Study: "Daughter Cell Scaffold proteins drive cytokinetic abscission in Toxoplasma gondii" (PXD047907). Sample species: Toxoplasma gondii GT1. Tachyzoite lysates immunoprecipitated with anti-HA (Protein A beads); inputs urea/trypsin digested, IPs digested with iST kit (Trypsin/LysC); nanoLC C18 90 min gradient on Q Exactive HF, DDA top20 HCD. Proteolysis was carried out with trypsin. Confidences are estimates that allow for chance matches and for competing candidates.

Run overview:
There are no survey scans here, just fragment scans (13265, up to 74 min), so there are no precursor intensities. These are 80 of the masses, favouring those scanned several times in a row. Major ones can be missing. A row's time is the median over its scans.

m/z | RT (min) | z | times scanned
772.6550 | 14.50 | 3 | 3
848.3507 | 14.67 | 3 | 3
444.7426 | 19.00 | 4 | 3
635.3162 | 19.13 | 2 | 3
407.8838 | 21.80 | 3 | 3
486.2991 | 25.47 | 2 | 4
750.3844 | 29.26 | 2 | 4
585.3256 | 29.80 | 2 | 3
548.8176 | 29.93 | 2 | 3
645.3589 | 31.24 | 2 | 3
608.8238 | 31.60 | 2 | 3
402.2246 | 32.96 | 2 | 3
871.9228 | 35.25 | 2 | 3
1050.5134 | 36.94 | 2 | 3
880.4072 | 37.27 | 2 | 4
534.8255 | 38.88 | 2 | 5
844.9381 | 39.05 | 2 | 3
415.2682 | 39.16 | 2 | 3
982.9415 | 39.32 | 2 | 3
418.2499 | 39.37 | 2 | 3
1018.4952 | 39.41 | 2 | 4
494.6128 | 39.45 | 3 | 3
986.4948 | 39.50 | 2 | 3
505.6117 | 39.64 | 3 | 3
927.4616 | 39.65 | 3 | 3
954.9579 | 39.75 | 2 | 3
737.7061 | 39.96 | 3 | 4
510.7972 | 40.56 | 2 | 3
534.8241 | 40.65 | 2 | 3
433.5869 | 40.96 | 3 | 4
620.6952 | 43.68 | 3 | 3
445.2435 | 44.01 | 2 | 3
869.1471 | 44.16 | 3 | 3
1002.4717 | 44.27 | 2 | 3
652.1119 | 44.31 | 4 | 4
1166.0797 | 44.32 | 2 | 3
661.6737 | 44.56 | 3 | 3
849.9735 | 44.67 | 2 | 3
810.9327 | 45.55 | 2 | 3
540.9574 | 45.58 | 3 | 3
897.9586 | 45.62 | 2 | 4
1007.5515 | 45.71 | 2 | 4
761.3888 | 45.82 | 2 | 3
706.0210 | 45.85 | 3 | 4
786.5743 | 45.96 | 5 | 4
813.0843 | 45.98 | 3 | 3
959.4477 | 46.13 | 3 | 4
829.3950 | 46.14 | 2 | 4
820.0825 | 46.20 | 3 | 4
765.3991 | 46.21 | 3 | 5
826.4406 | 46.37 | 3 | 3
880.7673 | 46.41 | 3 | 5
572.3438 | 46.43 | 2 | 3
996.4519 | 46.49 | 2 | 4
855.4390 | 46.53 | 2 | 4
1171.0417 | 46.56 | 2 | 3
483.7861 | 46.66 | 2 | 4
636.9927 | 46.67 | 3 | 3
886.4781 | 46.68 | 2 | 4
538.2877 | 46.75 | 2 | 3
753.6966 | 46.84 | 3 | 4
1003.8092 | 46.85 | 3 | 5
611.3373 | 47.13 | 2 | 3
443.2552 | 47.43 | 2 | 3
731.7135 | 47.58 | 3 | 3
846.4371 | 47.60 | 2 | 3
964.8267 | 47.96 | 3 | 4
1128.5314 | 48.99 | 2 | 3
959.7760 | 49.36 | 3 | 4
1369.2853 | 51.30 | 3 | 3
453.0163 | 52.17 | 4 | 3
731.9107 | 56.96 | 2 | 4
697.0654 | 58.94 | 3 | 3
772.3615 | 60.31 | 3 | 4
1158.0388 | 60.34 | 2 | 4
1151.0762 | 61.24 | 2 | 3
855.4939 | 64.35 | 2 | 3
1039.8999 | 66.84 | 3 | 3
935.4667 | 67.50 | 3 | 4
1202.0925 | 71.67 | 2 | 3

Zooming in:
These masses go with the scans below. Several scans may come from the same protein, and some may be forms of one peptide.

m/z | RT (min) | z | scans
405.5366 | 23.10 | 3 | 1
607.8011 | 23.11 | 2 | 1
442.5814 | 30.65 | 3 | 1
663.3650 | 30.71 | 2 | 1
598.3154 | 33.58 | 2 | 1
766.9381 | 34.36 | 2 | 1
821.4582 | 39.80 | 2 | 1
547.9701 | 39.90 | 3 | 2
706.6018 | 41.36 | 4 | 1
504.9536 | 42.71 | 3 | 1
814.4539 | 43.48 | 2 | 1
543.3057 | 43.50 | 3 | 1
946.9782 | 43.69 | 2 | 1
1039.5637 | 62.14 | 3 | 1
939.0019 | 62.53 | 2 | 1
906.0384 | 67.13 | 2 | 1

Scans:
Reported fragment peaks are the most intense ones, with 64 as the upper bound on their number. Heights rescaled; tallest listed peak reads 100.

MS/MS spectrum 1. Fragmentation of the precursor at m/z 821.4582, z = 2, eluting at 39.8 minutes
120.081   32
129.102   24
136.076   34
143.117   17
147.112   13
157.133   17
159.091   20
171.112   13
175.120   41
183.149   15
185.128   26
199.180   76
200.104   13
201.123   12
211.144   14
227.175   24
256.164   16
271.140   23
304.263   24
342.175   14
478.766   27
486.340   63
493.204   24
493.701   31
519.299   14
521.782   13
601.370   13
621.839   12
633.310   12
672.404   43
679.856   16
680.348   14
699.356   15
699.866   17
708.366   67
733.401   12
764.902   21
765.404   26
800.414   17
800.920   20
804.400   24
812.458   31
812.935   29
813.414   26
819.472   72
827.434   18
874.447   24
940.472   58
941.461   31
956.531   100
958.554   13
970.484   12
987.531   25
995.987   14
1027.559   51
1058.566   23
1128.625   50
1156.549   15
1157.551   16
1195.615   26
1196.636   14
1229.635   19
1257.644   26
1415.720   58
Likeliest peptide: LIGTETAHFADLVVR 0.99
Source protein: T-complex protein 1 subunit alpha (TGGT1_229990, A0A125YJ01)
Ions assigned: 120.081 (immonium F); 143.117 (int. IG-CO); 171.112 (int. IG); 175.120 (y1+); 199.180 (a2+); 227.175 (b2+); 478.766 (y8++); 486.340 (y4+); 601.370 (y5+); 672.404 (y6+); 679.856 (y12++); 699.356 (y13-H2O++); 699.866 (y13-NH3++); 708.366 (y13++); 764.902 (y14++); 765.404 (y14++ iso1); 812.458 (precursor-H2O++); 812.935 (precursor-NH3++); 819.472 (y7+); 956.531 (y8+); 970.484 (b9+); 1027.559 (y9+); 1128.625 (y10+); 1156.549 (b11+); 1157.551 (b11+ iso1); 1257.644 (y11+); 1415.720 (y13+)

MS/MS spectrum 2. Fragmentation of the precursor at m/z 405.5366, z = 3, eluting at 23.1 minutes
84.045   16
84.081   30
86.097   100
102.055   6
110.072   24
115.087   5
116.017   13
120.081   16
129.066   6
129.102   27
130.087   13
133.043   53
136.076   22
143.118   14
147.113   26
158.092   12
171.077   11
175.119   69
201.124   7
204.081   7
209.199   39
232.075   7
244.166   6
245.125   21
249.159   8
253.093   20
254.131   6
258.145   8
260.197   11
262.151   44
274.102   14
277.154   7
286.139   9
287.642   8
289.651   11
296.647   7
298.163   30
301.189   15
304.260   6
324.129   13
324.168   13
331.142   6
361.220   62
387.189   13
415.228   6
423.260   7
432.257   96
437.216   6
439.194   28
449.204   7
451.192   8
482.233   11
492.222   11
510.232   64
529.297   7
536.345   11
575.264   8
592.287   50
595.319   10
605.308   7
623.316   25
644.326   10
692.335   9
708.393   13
Likeliest peptide: SVHDALC[+57.0215]AVSR 0.99
Source protein: T-complex protein 1 subunit alpha (TGGT1_229990, A0A125YJ01)
Ions assigned: 86.097 (immonium L/I); 110.072 (immonium H); 133.043 (immonium C(cam)); 158.092 (y1-NH3+); 175.119 (y1+); 204.081 (int. C[+57.0215]A-CO); 232.075 (int. C[+57.0215]A); 245.125 (y2-NH3+); 253.093 (int. HD); 258.145 (int. AVS); 262.151 (y2+); 287.642 (y5-H2O++); 296.647 (y5++); 324.129 (int. HDA); 324.168 (b3+); 331.142 (int. C[+57.0215]AV); 361.220 (y3+); 415.228 (y4-NH3+); 432.257 (y4+); 437.216 (y8-H2O++); 439.194 (b4+); 482.233 (a5+); 492.222 (b5-H2O+); 510.232 (b5+); 575.264 (y5-NH3+); 592.287 (y5+); 595.319 (a6+); 605.308 (b6-H2O+); 623.316 (b6+)

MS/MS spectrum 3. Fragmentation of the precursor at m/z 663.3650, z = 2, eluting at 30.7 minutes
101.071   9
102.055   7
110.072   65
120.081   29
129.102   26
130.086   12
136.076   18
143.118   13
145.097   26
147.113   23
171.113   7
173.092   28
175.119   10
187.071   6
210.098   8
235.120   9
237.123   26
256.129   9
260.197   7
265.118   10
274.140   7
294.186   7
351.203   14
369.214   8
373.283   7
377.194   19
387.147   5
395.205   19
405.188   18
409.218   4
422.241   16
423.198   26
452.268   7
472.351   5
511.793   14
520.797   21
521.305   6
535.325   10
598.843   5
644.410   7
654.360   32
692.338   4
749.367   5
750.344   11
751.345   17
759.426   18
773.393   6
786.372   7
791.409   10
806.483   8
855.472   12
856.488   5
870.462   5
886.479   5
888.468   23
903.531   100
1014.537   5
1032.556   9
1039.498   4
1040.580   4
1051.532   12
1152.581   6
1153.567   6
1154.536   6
Likeliest peptide: EGVHPTAVIAGFK 0.99
Source protein: T-complex protein 1 subunit alpha (TGGT1_229990, A0A125YJ01)
Ions assigned: 102.055 (a1+); 110.072 (immonium H); 120.081 (immonium F); 129.102 (y1-H2O+); 130.086 (y1-NH3+); 143.118 (int. AV-CO); 145.097 (int. TA-CO); 147.113 (y1+); 171.113 (int. AV); 173.092 (int. TA); 187.071 (b2+); 235.120 (int. HP); 294.186 (y2+); 351.203 (y3+); 369.214 (int. PTAV); 395.205 (a4+); 405.188 (b4-H2O+); 422.241 (y4+); 423.198 (b4+); 452.268 (y9++); 511.793 (y10-H2O++); 520.797 (y10++); 535.325 (y5+); 598.843 (y12++); 654.360 (precursor-H2O++); 692.338 (b7+); 773.393 (b8-H2O+); 791.409 (b8+); 806.483 (y8+); 886.479 (b9-H2O+); 903.531 (y9+); 1014.537 (b11-H2O+); 1032.556 (b11+); 1040.580 (y10+)

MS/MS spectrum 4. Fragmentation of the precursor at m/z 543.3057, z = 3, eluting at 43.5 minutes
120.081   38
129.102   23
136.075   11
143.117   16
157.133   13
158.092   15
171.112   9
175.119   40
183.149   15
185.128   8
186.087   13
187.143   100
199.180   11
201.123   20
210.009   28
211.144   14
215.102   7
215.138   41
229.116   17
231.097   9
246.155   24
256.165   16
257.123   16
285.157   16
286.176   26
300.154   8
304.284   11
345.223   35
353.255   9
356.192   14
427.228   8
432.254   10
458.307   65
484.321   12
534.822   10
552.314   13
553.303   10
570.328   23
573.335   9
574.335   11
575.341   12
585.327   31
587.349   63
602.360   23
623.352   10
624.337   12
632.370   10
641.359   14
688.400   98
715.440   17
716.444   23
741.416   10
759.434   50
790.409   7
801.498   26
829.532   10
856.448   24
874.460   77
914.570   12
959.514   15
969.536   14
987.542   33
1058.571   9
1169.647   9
Likeliest peptide: TLAVNAALDATELVAR 0.99
Source protein: T-complex protein 1 subunit alpha (TGGT1_229990, A0A125YJ01)
Ions assigned: 143.117 (int. AV-CO); 157.133 (int. LA-CO); 158.092 (y1-NH3+); 171.112 (int. AV); 175.119 (y1+); 185.128 (int. LA); 186.087 (int. NA); 187.143 (a2+); 201.123 (int. LD-CO); 215.138 (b2+); 229.116 (int. LD); 231.097 (int. TE); 246.155 (y2+); 257.123 (int. NAA); 285.157 (int. AVN); 286.176 (b3+); 300.154 (int. ALD); 345.223 (y3+); 356.192 (int. AVNA); 458.307 (y4+); 552.314 (b6-H2O+); 570.328 (b6+); 587.349 (y5+); 623.352 (b7-H2O+); 624.337 (b7-NH3+); 641.359 (b7+); 688.400 (y6+); 741.416 (y7-H2O+); 759.434 (y7+); 856.448 (y8-H2O+); 874.460 (y8+); 969.536 (y9-H2O+); 987.542 (y9+); 1058.571 (y10+)
Probably co-isolated: AALLLGLGSLR/2 at m/z 542.35, with 256.165 (b3+); 432.254 (y4+); 602.360 (y6+); 715.440 (y7+)

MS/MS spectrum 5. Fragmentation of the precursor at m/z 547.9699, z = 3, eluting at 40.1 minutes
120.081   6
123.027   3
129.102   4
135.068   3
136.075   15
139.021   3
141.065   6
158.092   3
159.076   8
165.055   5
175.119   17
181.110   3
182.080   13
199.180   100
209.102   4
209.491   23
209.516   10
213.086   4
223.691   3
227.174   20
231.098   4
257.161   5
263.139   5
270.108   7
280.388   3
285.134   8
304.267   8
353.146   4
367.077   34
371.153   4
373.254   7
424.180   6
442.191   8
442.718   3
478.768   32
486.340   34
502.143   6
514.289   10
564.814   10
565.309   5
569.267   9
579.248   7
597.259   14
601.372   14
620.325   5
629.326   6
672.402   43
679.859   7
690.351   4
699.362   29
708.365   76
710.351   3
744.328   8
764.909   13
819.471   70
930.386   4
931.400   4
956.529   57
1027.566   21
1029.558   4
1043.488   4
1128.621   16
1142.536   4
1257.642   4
Same neutral mass as scan 1, in a different charge state and at about the same time. Recurring here: scan 1's y8+, y8++, y9+, y10+, y11+, y12++, y13++ and y14++.
Likeliest peptide: LIGTETAHFADLVVR 0.99
Source protein: T-complex protein 1 subunit alpha (TGGT1_229990, A0A125YJ01)
Ions assigned: 120.081 (immonium F); 141.065 (int. GT-H2O); 158.092 (y1-NH3+); 159.076 (int. GT); 175.119 (y1+); 181.110 (int. AH-CO); 199.180 (a2+); 209.102 (int. AH); 213.086 (int. TE-H2O); 227.174 (b2+); 231.098 (int. TE); 257.161 (y2-NH3+); 285.134 (int. HF); 373.254 (y3+); 478.768 (y8++); 486.340 (y4+); 514.289 (b5+); 564.814 (y10++); 601.372 (y5+); 620.325 (y11-H2O++); 629.326 (y11++); 672.402 (y6+); 679.859 (y12++); 699.362 (y13-H2O++); 708.365 (y13++); 764.909 (y14++); 819.471 (y7+); 956.529 (y8+); 1027.566 (y9+); 1128.621 (y10+); 1257.642 (y11+)

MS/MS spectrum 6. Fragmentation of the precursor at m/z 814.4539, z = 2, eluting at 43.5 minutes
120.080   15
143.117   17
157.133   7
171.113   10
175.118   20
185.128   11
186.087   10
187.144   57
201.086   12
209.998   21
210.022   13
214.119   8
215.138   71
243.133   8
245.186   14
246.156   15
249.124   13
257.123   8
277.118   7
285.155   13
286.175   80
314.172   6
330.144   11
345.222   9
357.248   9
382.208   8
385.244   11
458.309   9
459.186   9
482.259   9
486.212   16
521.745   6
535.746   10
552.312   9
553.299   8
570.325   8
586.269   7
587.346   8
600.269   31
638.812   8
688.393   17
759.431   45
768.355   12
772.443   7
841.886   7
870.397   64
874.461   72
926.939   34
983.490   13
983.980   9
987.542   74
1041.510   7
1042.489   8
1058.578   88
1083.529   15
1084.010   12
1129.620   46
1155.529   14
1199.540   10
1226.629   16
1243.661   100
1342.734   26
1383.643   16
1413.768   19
The same neutral mass as scan 4, at another charge and at about the same time. The peaks in common include that scan's y3+, y4+, y5+, y6+, y7+, y8+, y9+ and y10+.
Likeliest peptide: TLAVNAALDATELVAR 0.99
Source protein: T-complex protein 1 subunit alpha (TGGT1_229990, A0A125YJ01)
Ions assigned: 143.117 (int. AV-CO); 157.133 (int. LA-CO); 171.113 (int. AV); 175.118 (y1+); 185.128 (int. LA); 186.087 (int. NA); 187.144 (a2+); 214.119 (int. VN); 215.138 (b2+); 243.133 (int. EL); 246.156 (y2+); 257.123 (int. NAA); 285.155 (int. AVN); 286.175 (b3+); 345.222 (y3+); 357.248 (a4+); 385.244 (b4+); 458.309 (y4+); 482.259 (b5-NH3+); 552.312 (b6-H2O+); 553.299 (b6-NH3+); 570.325 (b6+); 587.346 (y5+); 688.393 (y6+); 759.431 (y7+); 874.461 (y8+); 987.542 (y9+); 1058.578 (y10+); 1129.620 (y11+); 1226.629 (y12-NH3+); 1243.661 (y12+); 1342.734 (y13+); 1413.768 (y14+)

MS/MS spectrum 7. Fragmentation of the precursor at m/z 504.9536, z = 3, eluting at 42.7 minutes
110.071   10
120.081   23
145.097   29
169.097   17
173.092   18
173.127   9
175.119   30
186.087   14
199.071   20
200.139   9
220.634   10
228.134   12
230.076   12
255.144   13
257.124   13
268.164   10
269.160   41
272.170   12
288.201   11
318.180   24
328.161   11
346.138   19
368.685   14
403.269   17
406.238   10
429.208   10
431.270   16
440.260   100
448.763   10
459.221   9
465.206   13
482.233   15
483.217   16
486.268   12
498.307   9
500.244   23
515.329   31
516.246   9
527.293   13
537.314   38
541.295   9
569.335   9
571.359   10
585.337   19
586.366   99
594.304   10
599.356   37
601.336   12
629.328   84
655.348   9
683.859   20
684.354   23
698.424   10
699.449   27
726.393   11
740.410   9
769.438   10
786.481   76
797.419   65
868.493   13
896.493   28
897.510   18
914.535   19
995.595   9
Likeliest peptide: TANAAAVQSIANILR 0.99
Source protein: T-complex protein 1 subunit alpha (TGGT1_229990, A0A125YJ01)
Ions assigned: 145.097 (a2+); 173.092 (b2+); 175.119 (y1+); 257.124 (int. ANA); 288.201 (y2+); 328.161 (int. ANAA); 429.208 (b5+); 448.763 (y8-H2O++); 482.233 (b6-H2O+); 483.217 (b6-NH3+); 498.307 (y4-NH3+); 500.244 (b6+); 515.329 (y4+); 569.335 (y5-NH3+); 586.366 (y5+); 699.449 (y6+); 786.481 (y7+); 897.510 (y8-NH3+); 914.535 (y8+); 995.595 (y9-H2O+)

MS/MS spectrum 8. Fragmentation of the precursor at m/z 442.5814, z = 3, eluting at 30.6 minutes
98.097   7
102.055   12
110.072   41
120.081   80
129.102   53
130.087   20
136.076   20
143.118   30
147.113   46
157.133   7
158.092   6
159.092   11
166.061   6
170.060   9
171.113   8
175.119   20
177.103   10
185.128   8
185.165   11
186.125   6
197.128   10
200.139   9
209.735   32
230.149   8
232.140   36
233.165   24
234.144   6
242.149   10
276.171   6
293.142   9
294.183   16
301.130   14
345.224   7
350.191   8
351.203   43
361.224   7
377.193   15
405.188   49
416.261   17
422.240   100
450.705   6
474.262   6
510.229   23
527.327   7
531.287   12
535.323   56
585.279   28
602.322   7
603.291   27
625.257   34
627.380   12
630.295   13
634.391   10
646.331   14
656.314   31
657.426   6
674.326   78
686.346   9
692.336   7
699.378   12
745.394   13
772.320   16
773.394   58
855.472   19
Same neutral mass as scan 3, at another charge and at about the same time. The peaks in common include scan 3's b7+, y1+, y2+, y3+, y4+ and y5+.
Likeliest peptide: EGVHPTAVIAGFK 0.99
Source protein: T-complex protein 1 subunit alpha (TGGT1_229990, A0A125YJ01)
Ions assigned: 102.055 (a1+); 110.072 (immonium H); 120.081 (immonium F); 129.102 (y1-H2O+); 130.087 (y1-NH3+); 143.118 (int. AV-CO); 147.113 (y1+); 157.133 (int. IA-CO); 171.113 (int. AV); 185.128 (int. IA); 242.149 (int. IAG); 276.171 (y2-H2O+); 294.183 (y2+); 351.203 (y3+); 405.188 (b4-H2O+); 422.240 (y4+); 535.323 (y5+); 603.291 (b6-H2O+); 634.391 (y6+); 674.326 (b7-H2O+); 692.336 (b7+); 773.394 (b8-H2O+)

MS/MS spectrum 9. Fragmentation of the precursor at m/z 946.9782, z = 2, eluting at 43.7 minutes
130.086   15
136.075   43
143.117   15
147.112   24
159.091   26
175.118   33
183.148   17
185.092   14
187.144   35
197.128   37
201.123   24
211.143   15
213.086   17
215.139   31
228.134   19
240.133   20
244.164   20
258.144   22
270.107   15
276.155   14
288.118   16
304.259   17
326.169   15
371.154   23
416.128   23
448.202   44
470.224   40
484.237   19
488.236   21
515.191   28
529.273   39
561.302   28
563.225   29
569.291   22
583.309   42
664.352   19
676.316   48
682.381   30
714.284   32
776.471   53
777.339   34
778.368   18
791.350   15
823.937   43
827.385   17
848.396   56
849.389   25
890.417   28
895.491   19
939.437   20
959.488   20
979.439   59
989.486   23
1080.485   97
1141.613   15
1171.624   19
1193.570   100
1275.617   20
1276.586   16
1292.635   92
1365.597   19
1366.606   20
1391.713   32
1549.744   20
Likeliest peptide: ITEGTVVLTMATLDGDEK 0.99
Source protein: T-complex protein 1 subunit alpha (TGGT1_229990, A0A125YJ01)
Ions assigned: 130.086 (y1-NH3+); 147.112 (y1+); 187.144 (a2+); 197.128 (b2-H2O+); 201.123 (int. TV); 215.139 (b2+); 258.144 (y2-H2O+); 270.107 (int. TEG-H2O); 276.155 (y2+); 288.118 (int. TEG); 326.169 (b3-H2O+); 448.202 (y4+); 484.237 (b5-H2O+); 563.225 (y5+); 583.309 (b6-H2O+); 676.316 (y6+); 682.381 (b7-H2O+); 848.396 (y8+); 979.439 (y9+); 1080.485 (y10+); 1193.570 (y11+); 1275.617 (y12-NH3+); 1292.635 (y12+); 1391.713 (y13+)

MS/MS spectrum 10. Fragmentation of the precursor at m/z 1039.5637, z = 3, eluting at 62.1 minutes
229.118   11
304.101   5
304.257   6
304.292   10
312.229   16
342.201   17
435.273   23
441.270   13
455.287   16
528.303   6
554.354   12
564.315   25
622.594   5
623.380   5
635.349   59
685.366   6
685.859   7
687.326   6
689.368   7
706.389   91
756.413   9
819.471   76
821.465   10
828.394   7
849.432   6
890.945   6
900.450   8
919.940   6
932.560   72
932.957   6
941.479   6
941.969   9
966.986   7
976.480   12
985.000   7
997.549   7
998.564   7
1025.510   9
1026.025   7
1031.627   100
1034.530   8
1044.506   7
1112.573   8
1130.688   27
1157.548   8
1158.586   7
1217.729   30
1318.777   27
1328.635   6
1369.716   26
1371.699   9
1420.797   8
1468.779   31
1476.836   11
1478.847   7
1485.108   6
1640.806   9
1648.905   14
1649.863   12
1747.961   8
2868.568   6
Likeliest peptide: VLVELSDLQDKEVGDGTTSVVLLAAEFLR 0.99
Source protein: T-complex protein 1 subunit alpha (TGGT1_229990, A0A125YJ01)
Ions assigned: 229.118 (int. VE); 312.229 (b3+); 342.201 (int. LVE); 435.273 (y3+); 441.270 (b4+); 455.287 (int. LVEL); 554.354 (b5+); 564.315 (y4+); 623.380 (b6-H2O+); 635.349 (y5+); 685.366 (b12++); 689.368 (y6-NH3+); 706.389 (y6+); 756.413 (b7+); 819.471 (y7+); 849.432 (b16++); 890.945 (b17-H2O++); 932.560 (y8+); 941.479 (b18-H2O++); 941.969 (b18-NH3++); 985.000 (b19-H2O++); 997.549 (b9+); 1031.627 (y9+); 1034.530 (b20-H2O++); 1112.573 (b10+); 1130.688 (y10+); 1217.729 (y11+); 1318.777 (y12+); 1369.716 (b12+); 1468.779 (b13+); 1476.836 (y14+); 1640.806 (b15+); 1648.905 (y16+); 1747.961 (y17+)

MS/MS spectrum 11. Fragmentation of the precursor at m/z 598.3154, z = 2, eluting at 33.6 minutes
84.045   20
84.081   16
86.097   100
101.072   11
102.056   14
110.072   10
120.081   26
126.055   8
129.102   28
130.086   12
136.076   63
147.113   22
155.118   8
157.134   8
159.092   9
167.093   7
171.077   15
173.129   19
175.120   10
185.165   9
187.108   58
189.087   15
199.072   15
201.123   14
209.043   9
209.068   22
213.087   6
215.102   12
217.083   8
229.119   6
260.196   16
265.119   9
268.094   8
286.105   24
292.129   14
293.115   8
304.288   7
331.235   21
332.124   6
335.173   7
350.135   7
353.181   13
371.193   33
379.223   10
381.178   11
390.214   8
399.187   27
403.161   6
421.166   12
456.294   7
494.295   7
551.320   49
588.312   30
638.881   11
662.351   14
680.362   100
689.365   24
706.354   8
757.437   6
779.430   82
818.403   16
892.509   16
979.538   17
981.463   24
Likeliest peptide: ESSLVEGYALK 0.99
Source protein: T-complex protein 1 subunit alpha (TGGT1_229990, A0A125YJ01)
Ions assigned: 84.045 (immonium E-H2O); 84.081 (immonium K-NH3); 86.097 (immonium L/I); 102.056 (a1+); 129.102 (y1-H2O+); 130.086 (y1-NH3+); 136.076 (immonium Y); 147.113 (y1+); 173.129 (int. SL-CO); 189.087 (a2+); 199.072 (b2-H2O+); 201.123 (int. SL); 217.083 (b2+); 229.119 (int. VE); 260.196 (y2+); 286.105 (b3-H2O+); 292.129 (int. GYA); 331.235 (y3+); 332.124 (int. EGY-H2O); 350.135 (int. EGY); 390.214 (y7++); 399.187 (b4-H2O+); 494.295 (y4+); 551.320 (y5+); 662.351 (y6-H2O+); 680.362 (y6+); 779.430 (y7+); 892.509 (y8+); 979.538 (y9+)

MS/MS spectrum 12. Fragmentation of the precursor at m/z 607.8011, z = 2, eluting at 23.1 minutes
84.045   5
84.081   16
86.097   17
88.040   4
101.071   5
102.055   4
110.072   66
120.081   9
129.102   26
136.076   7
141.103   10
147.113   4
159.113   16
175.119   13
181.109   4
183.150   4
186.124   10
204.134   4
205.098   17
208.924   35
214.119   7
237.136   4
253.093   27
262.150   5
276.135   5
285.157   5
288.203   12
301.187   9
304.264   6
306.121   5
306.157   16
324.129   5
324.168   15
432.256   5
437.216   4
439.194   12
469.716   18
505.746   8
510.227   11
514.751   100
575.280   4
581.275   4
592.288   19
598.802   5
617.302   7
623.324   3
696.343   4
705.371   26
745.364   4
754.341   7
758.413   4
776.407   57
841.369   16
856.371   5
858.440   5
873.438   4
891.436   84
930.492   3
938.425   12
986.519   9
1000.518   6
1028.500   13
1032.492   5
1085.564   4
Same neutral mass as scan 2, at another charge and at about the same time. Recurring here: scan 2's b3+, b4+, b5+, b6+, y1+, y2+, y4+ and y5+.
Likeliest peptide: SVHDALC[+57.0215]AVSR 0.99
Source protein: T-complex protein 1 subunit alpha (TGGT1_229990, A0A125YJ01)
Ions assigned: 86.097 (immonium L/I); 88.040 (immonium D); 110.072 (immonium H); 159.113 (a2+); 175.119 (y1+); 237.136 (int. VH); 253.093 (int. HD); 262.150 (y2+); 306.157 (b3-H2O+); 324.129 (int. HDA); 324.168 (b3+); 432.256 (y4+); 437.216 (y8-H2O++); 439.194 (b4+); 505.746 (y9-H2O++); 510.227 (b5+); 514.751 (y9++); 592.288 (y5+); 598.802 (precursor-H2O++); 623.324 (b6+); 705.371 (y6+); 776.407 (y7+); 891.436 (y8+); 1028.500 (y9+)

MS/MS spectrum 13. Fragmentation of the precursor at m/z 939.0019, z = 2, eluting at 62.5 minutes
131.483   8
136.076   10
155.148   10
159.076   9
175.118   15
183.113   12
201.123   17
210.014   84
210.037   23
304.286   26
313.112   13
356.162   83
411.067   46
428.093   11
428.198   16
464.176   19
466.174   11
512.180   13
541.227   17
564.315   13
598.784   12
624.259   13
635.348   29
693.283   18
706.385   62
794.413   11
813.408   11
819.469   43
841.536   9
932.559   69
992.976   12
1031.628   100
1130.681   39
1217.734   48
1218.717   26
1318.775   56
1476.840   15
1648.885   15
Against scan 10, the neutral mass is about 1239.68 Da lighter. Shared peaks include scan 10's y7+, y8+, y9+, y10+, y11+, y12+, y14+ and y16+.
Likeliest peptide: EVGDGTTSVVLLAAEFLR 0.99
Source protein: T-complex protein 1 subunit alpha (TGGT1_229990, A0A125YJ01)
Ions assigned: 159.076 (int. GT); 175.118 (y1+); 201.123 (a2+); 541.227 (b6-H2O+); 564.315 (y4+); 635.348 (y5+); 706.385 (y6+); 819.469 (y7+); 932.559 (y8+); 1031.628 (y9+); 1130.681 (y10+); 1217.734 (y11+); 1318.775 (y12+); 1476.840 (y14+); 1648.885 (y16+)

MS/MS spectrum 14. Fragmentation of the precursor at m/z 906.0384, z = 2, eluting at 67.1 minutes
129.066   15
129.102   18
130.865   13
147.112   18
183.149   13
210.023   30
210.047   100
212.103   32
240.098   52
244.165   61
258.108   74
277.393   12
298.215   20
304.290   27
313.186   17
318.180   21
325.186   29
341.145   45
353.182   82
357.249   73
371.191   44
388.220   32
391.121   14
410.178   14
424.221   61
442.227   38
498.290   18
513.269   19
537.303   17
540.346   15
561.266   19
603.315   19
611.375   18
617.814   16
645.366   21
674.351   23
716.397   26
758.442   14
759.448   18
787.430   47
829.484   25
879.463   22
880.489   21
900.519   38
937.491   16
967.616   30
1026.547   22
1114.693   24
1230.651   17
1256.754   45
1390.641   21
Likeliest peptide: EQLAIAAFAEALLIIPK 0.99
Source protein: T-complex protein 1 subunit alpha (TGGT1_229990, A0A125YJ01)
Ions assigned: 129.102 (y1-H2O+); 147.112 (y1+); 240.098 (b2-H2O+); 244.165 (y2+); 258.108 (b2+); 313.186 (int. QLA); 353.182 (b3-H2O+); 357.249 (y3+); 371.191 (b3+); 424.221 (b4-H2O+); 442.227 (b4+); 537.303 (b5-H2O+); 967.616 (y9+); 1114.693 (y10+); 1256.754 (y12+)

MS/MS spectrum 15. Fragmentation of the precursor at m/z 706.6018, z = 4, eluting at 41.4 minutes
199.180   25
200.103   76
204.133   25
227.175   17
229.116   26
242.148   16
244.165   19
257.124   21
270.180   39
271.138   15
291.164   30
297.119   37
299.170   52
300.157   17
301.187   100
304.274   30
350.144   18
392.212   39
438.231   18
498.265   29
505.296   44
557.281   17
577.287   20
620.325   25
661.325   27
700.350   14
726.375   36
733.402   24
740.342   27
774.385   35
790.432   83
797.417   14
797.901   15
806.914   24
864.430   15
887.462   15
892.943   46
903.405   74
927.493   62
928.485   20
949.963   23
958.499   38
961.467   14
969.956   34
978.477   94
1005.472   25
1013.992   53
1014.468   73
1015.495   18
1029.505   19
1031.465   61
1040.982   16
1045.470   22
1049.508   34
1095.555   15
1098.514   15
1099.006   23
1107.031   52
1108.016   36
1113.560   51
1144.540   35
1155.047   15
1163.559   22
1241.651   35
Likeliest peptide: AQGQLLDAAGNGDEELKWHGLDLTSGK 0.99
Source protein: T-complex protein 1 subunit alpha (TGGT1_229990, A0A125YJ01)
Ions assigned: 199.180 (int. LL-CO); 200.103 (b2+); 204.133 (y2+); 227.175 (int. LL); 229.116 (int. LD); 242.148 (int. QL); 257.124 (b3+); 291.164 (y3+); 299.170 (int. GQL); 300.157 (int. LDA); 392.212 (y4+); 498.265 (b5+); 505.296 (y5+); 557.281 (y10++); 620.325 (y6+); 726.375 (b7+); 733.402 (y7+); 790.432 (y8+); 797.417 (b8+); 797.901 (y14-H2O++); 806.914 (y14++); 864.430 (y15++); 892.943 (y16++); 927.493 (y9+); 949.963 (y17++); 969.956 (y18-NH3++); 978.477 (y18++); 1005.472 (y19-NH3++); 1013.992 (y19++); 1040.982 (y20-NH3++); 1049.508 (y20++); 1095.555 (y10-H2O+); 1098.514 (y21-NH3++); 1099.006 (y21-NH3++ iso1); 1107.031 (y21++); 1113.560 (y10+); 1155.047 (y22-NH3++); 1163.559 (y22++); 1241.651 (y11+)

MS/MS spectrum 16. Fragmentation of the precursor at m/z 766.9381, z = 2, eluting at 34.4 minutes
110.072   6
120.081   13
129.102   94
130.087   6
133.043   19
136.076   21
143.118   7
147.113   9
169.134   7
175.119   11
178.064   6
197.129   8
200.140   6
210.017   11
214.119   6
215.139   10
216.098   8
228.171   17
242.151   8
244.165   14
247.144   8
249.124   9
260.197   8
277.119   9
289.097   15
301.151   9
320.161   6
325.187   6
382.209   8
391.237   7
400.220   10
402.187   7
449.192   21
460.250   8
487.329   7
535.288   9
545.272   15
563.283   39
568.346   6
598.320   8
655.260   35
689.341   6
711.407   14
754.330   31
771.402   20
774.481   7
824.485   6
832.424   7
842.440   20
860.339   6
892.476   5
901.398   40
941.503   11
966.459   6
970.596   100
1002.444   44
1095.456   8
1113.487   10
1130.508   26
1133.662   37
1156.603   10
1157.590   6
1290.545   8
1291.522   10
Likeliest peptide: GDVKYPVSSINIIK 0.90
Source protein: T-complex protein 1 subunit alpha (TGGT1_229990, A0A125YJ01)
Ions assigned: 129.102 (y1-H2O+); 130.087 (y1-NH3+); 136.076 (immonium Y); 147.113 (y1+); 260.197 (y2+); 382.209 (b4-H2O+); 391.237 (int. VKY); 400.220 (b4+); 487.329 (y4+); 535.288 (a5+); 545.272 (b5-H2O+); 563.283 (b5+); 598.320 (int. PVSSIN); 774.481 (y7+); 970.596 (y9+); 1133.662 (y10+)

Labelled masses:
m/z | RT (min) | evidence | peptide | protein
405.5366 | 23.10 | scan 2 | SVHDALC[+57.0215]AVSR | T-complex protein 1 subunit alpha (A0A125YJ01)
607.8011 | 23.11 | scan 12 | SVHDALC[+57.0215]AVSR | T-complex protein 1 subunit alpha (A0A125YJ01)
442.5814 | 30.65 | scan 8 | EGVHPTAVIAGFK | T-complex protein 1 subunit alpha (A0A125YJ01)
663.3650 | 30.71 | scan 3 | EGVHPTAVIAGFK | T-complex protein 1 subunit alpha (A0A125YJ01)
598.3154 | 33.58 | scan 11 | ESSLVEGYALK | T-complex protein 1 subunit alpha (A0A125YJ01)
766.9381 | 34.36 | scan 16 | GDVKYPVSSINIIK | T-complex protein 1 subunit alpha (A0A125YJ01)
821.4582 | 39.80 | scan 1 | LIGTETAHFADLVVR | T-complex protein 1 subunit alpha (A0A125YJ01)
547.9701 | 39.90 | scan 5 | LIGTETAHFADLVVR | T-complex protein 1 subunit alpha (A0A125YJ01)
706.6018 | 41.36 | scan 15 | AQGQLLDAAGNGDEELKWHGLDLTSGK | T-complex protein 1 subunit alpha (A0A125YJ01)
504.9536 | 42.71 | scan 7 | TANAAAVQSIANILR | T-complex protein 1 subunit alpha (A0A125YJ01)
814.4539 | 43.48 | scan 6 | TLAVNAALDATELVAR | T-complex protein 1 subunit alpha (A0A125YJ01)
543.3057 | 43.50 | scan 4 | TLAVNAALDATELVAR | T-complex protein 1 subunit alpha (A0A125YJ01)
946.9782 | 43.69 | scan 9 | ITEGTVVLTMATLDGDEK | T-complex protein 1 subunit alpha (A0A125YJ01)
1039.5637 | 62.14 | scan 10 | VLVELSDLQDKEVGDGTTSVVLLAAEFLR | T-complex protein 1 subunit alpha (A0A125YJ01)
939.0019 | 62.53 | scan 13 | EVGDGTTSVVLLAAEFLR | T-complex protein 1 subunit alpha (A0A125YJ01)
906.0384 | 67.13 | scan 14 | EQLAIAAFAEALLIIPK | T-complex protein 1 subunit alpha (A0A125YJ01)

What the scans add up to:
- Scans 1, 2, 3, 4, 5, 6, 7, 8, 9, 10, 11, 12, 13, 14, 15 and 16: 12 peptides of T-complex protein 1 subunit alpha (TGGT1_229990, A0A125YJ01). These scans cover residues 17-31, 72-100, 108-120, 158-172, 184-197, 205-215, 320-337, 389-399, 432-464 and 472-498 of its 548 residues.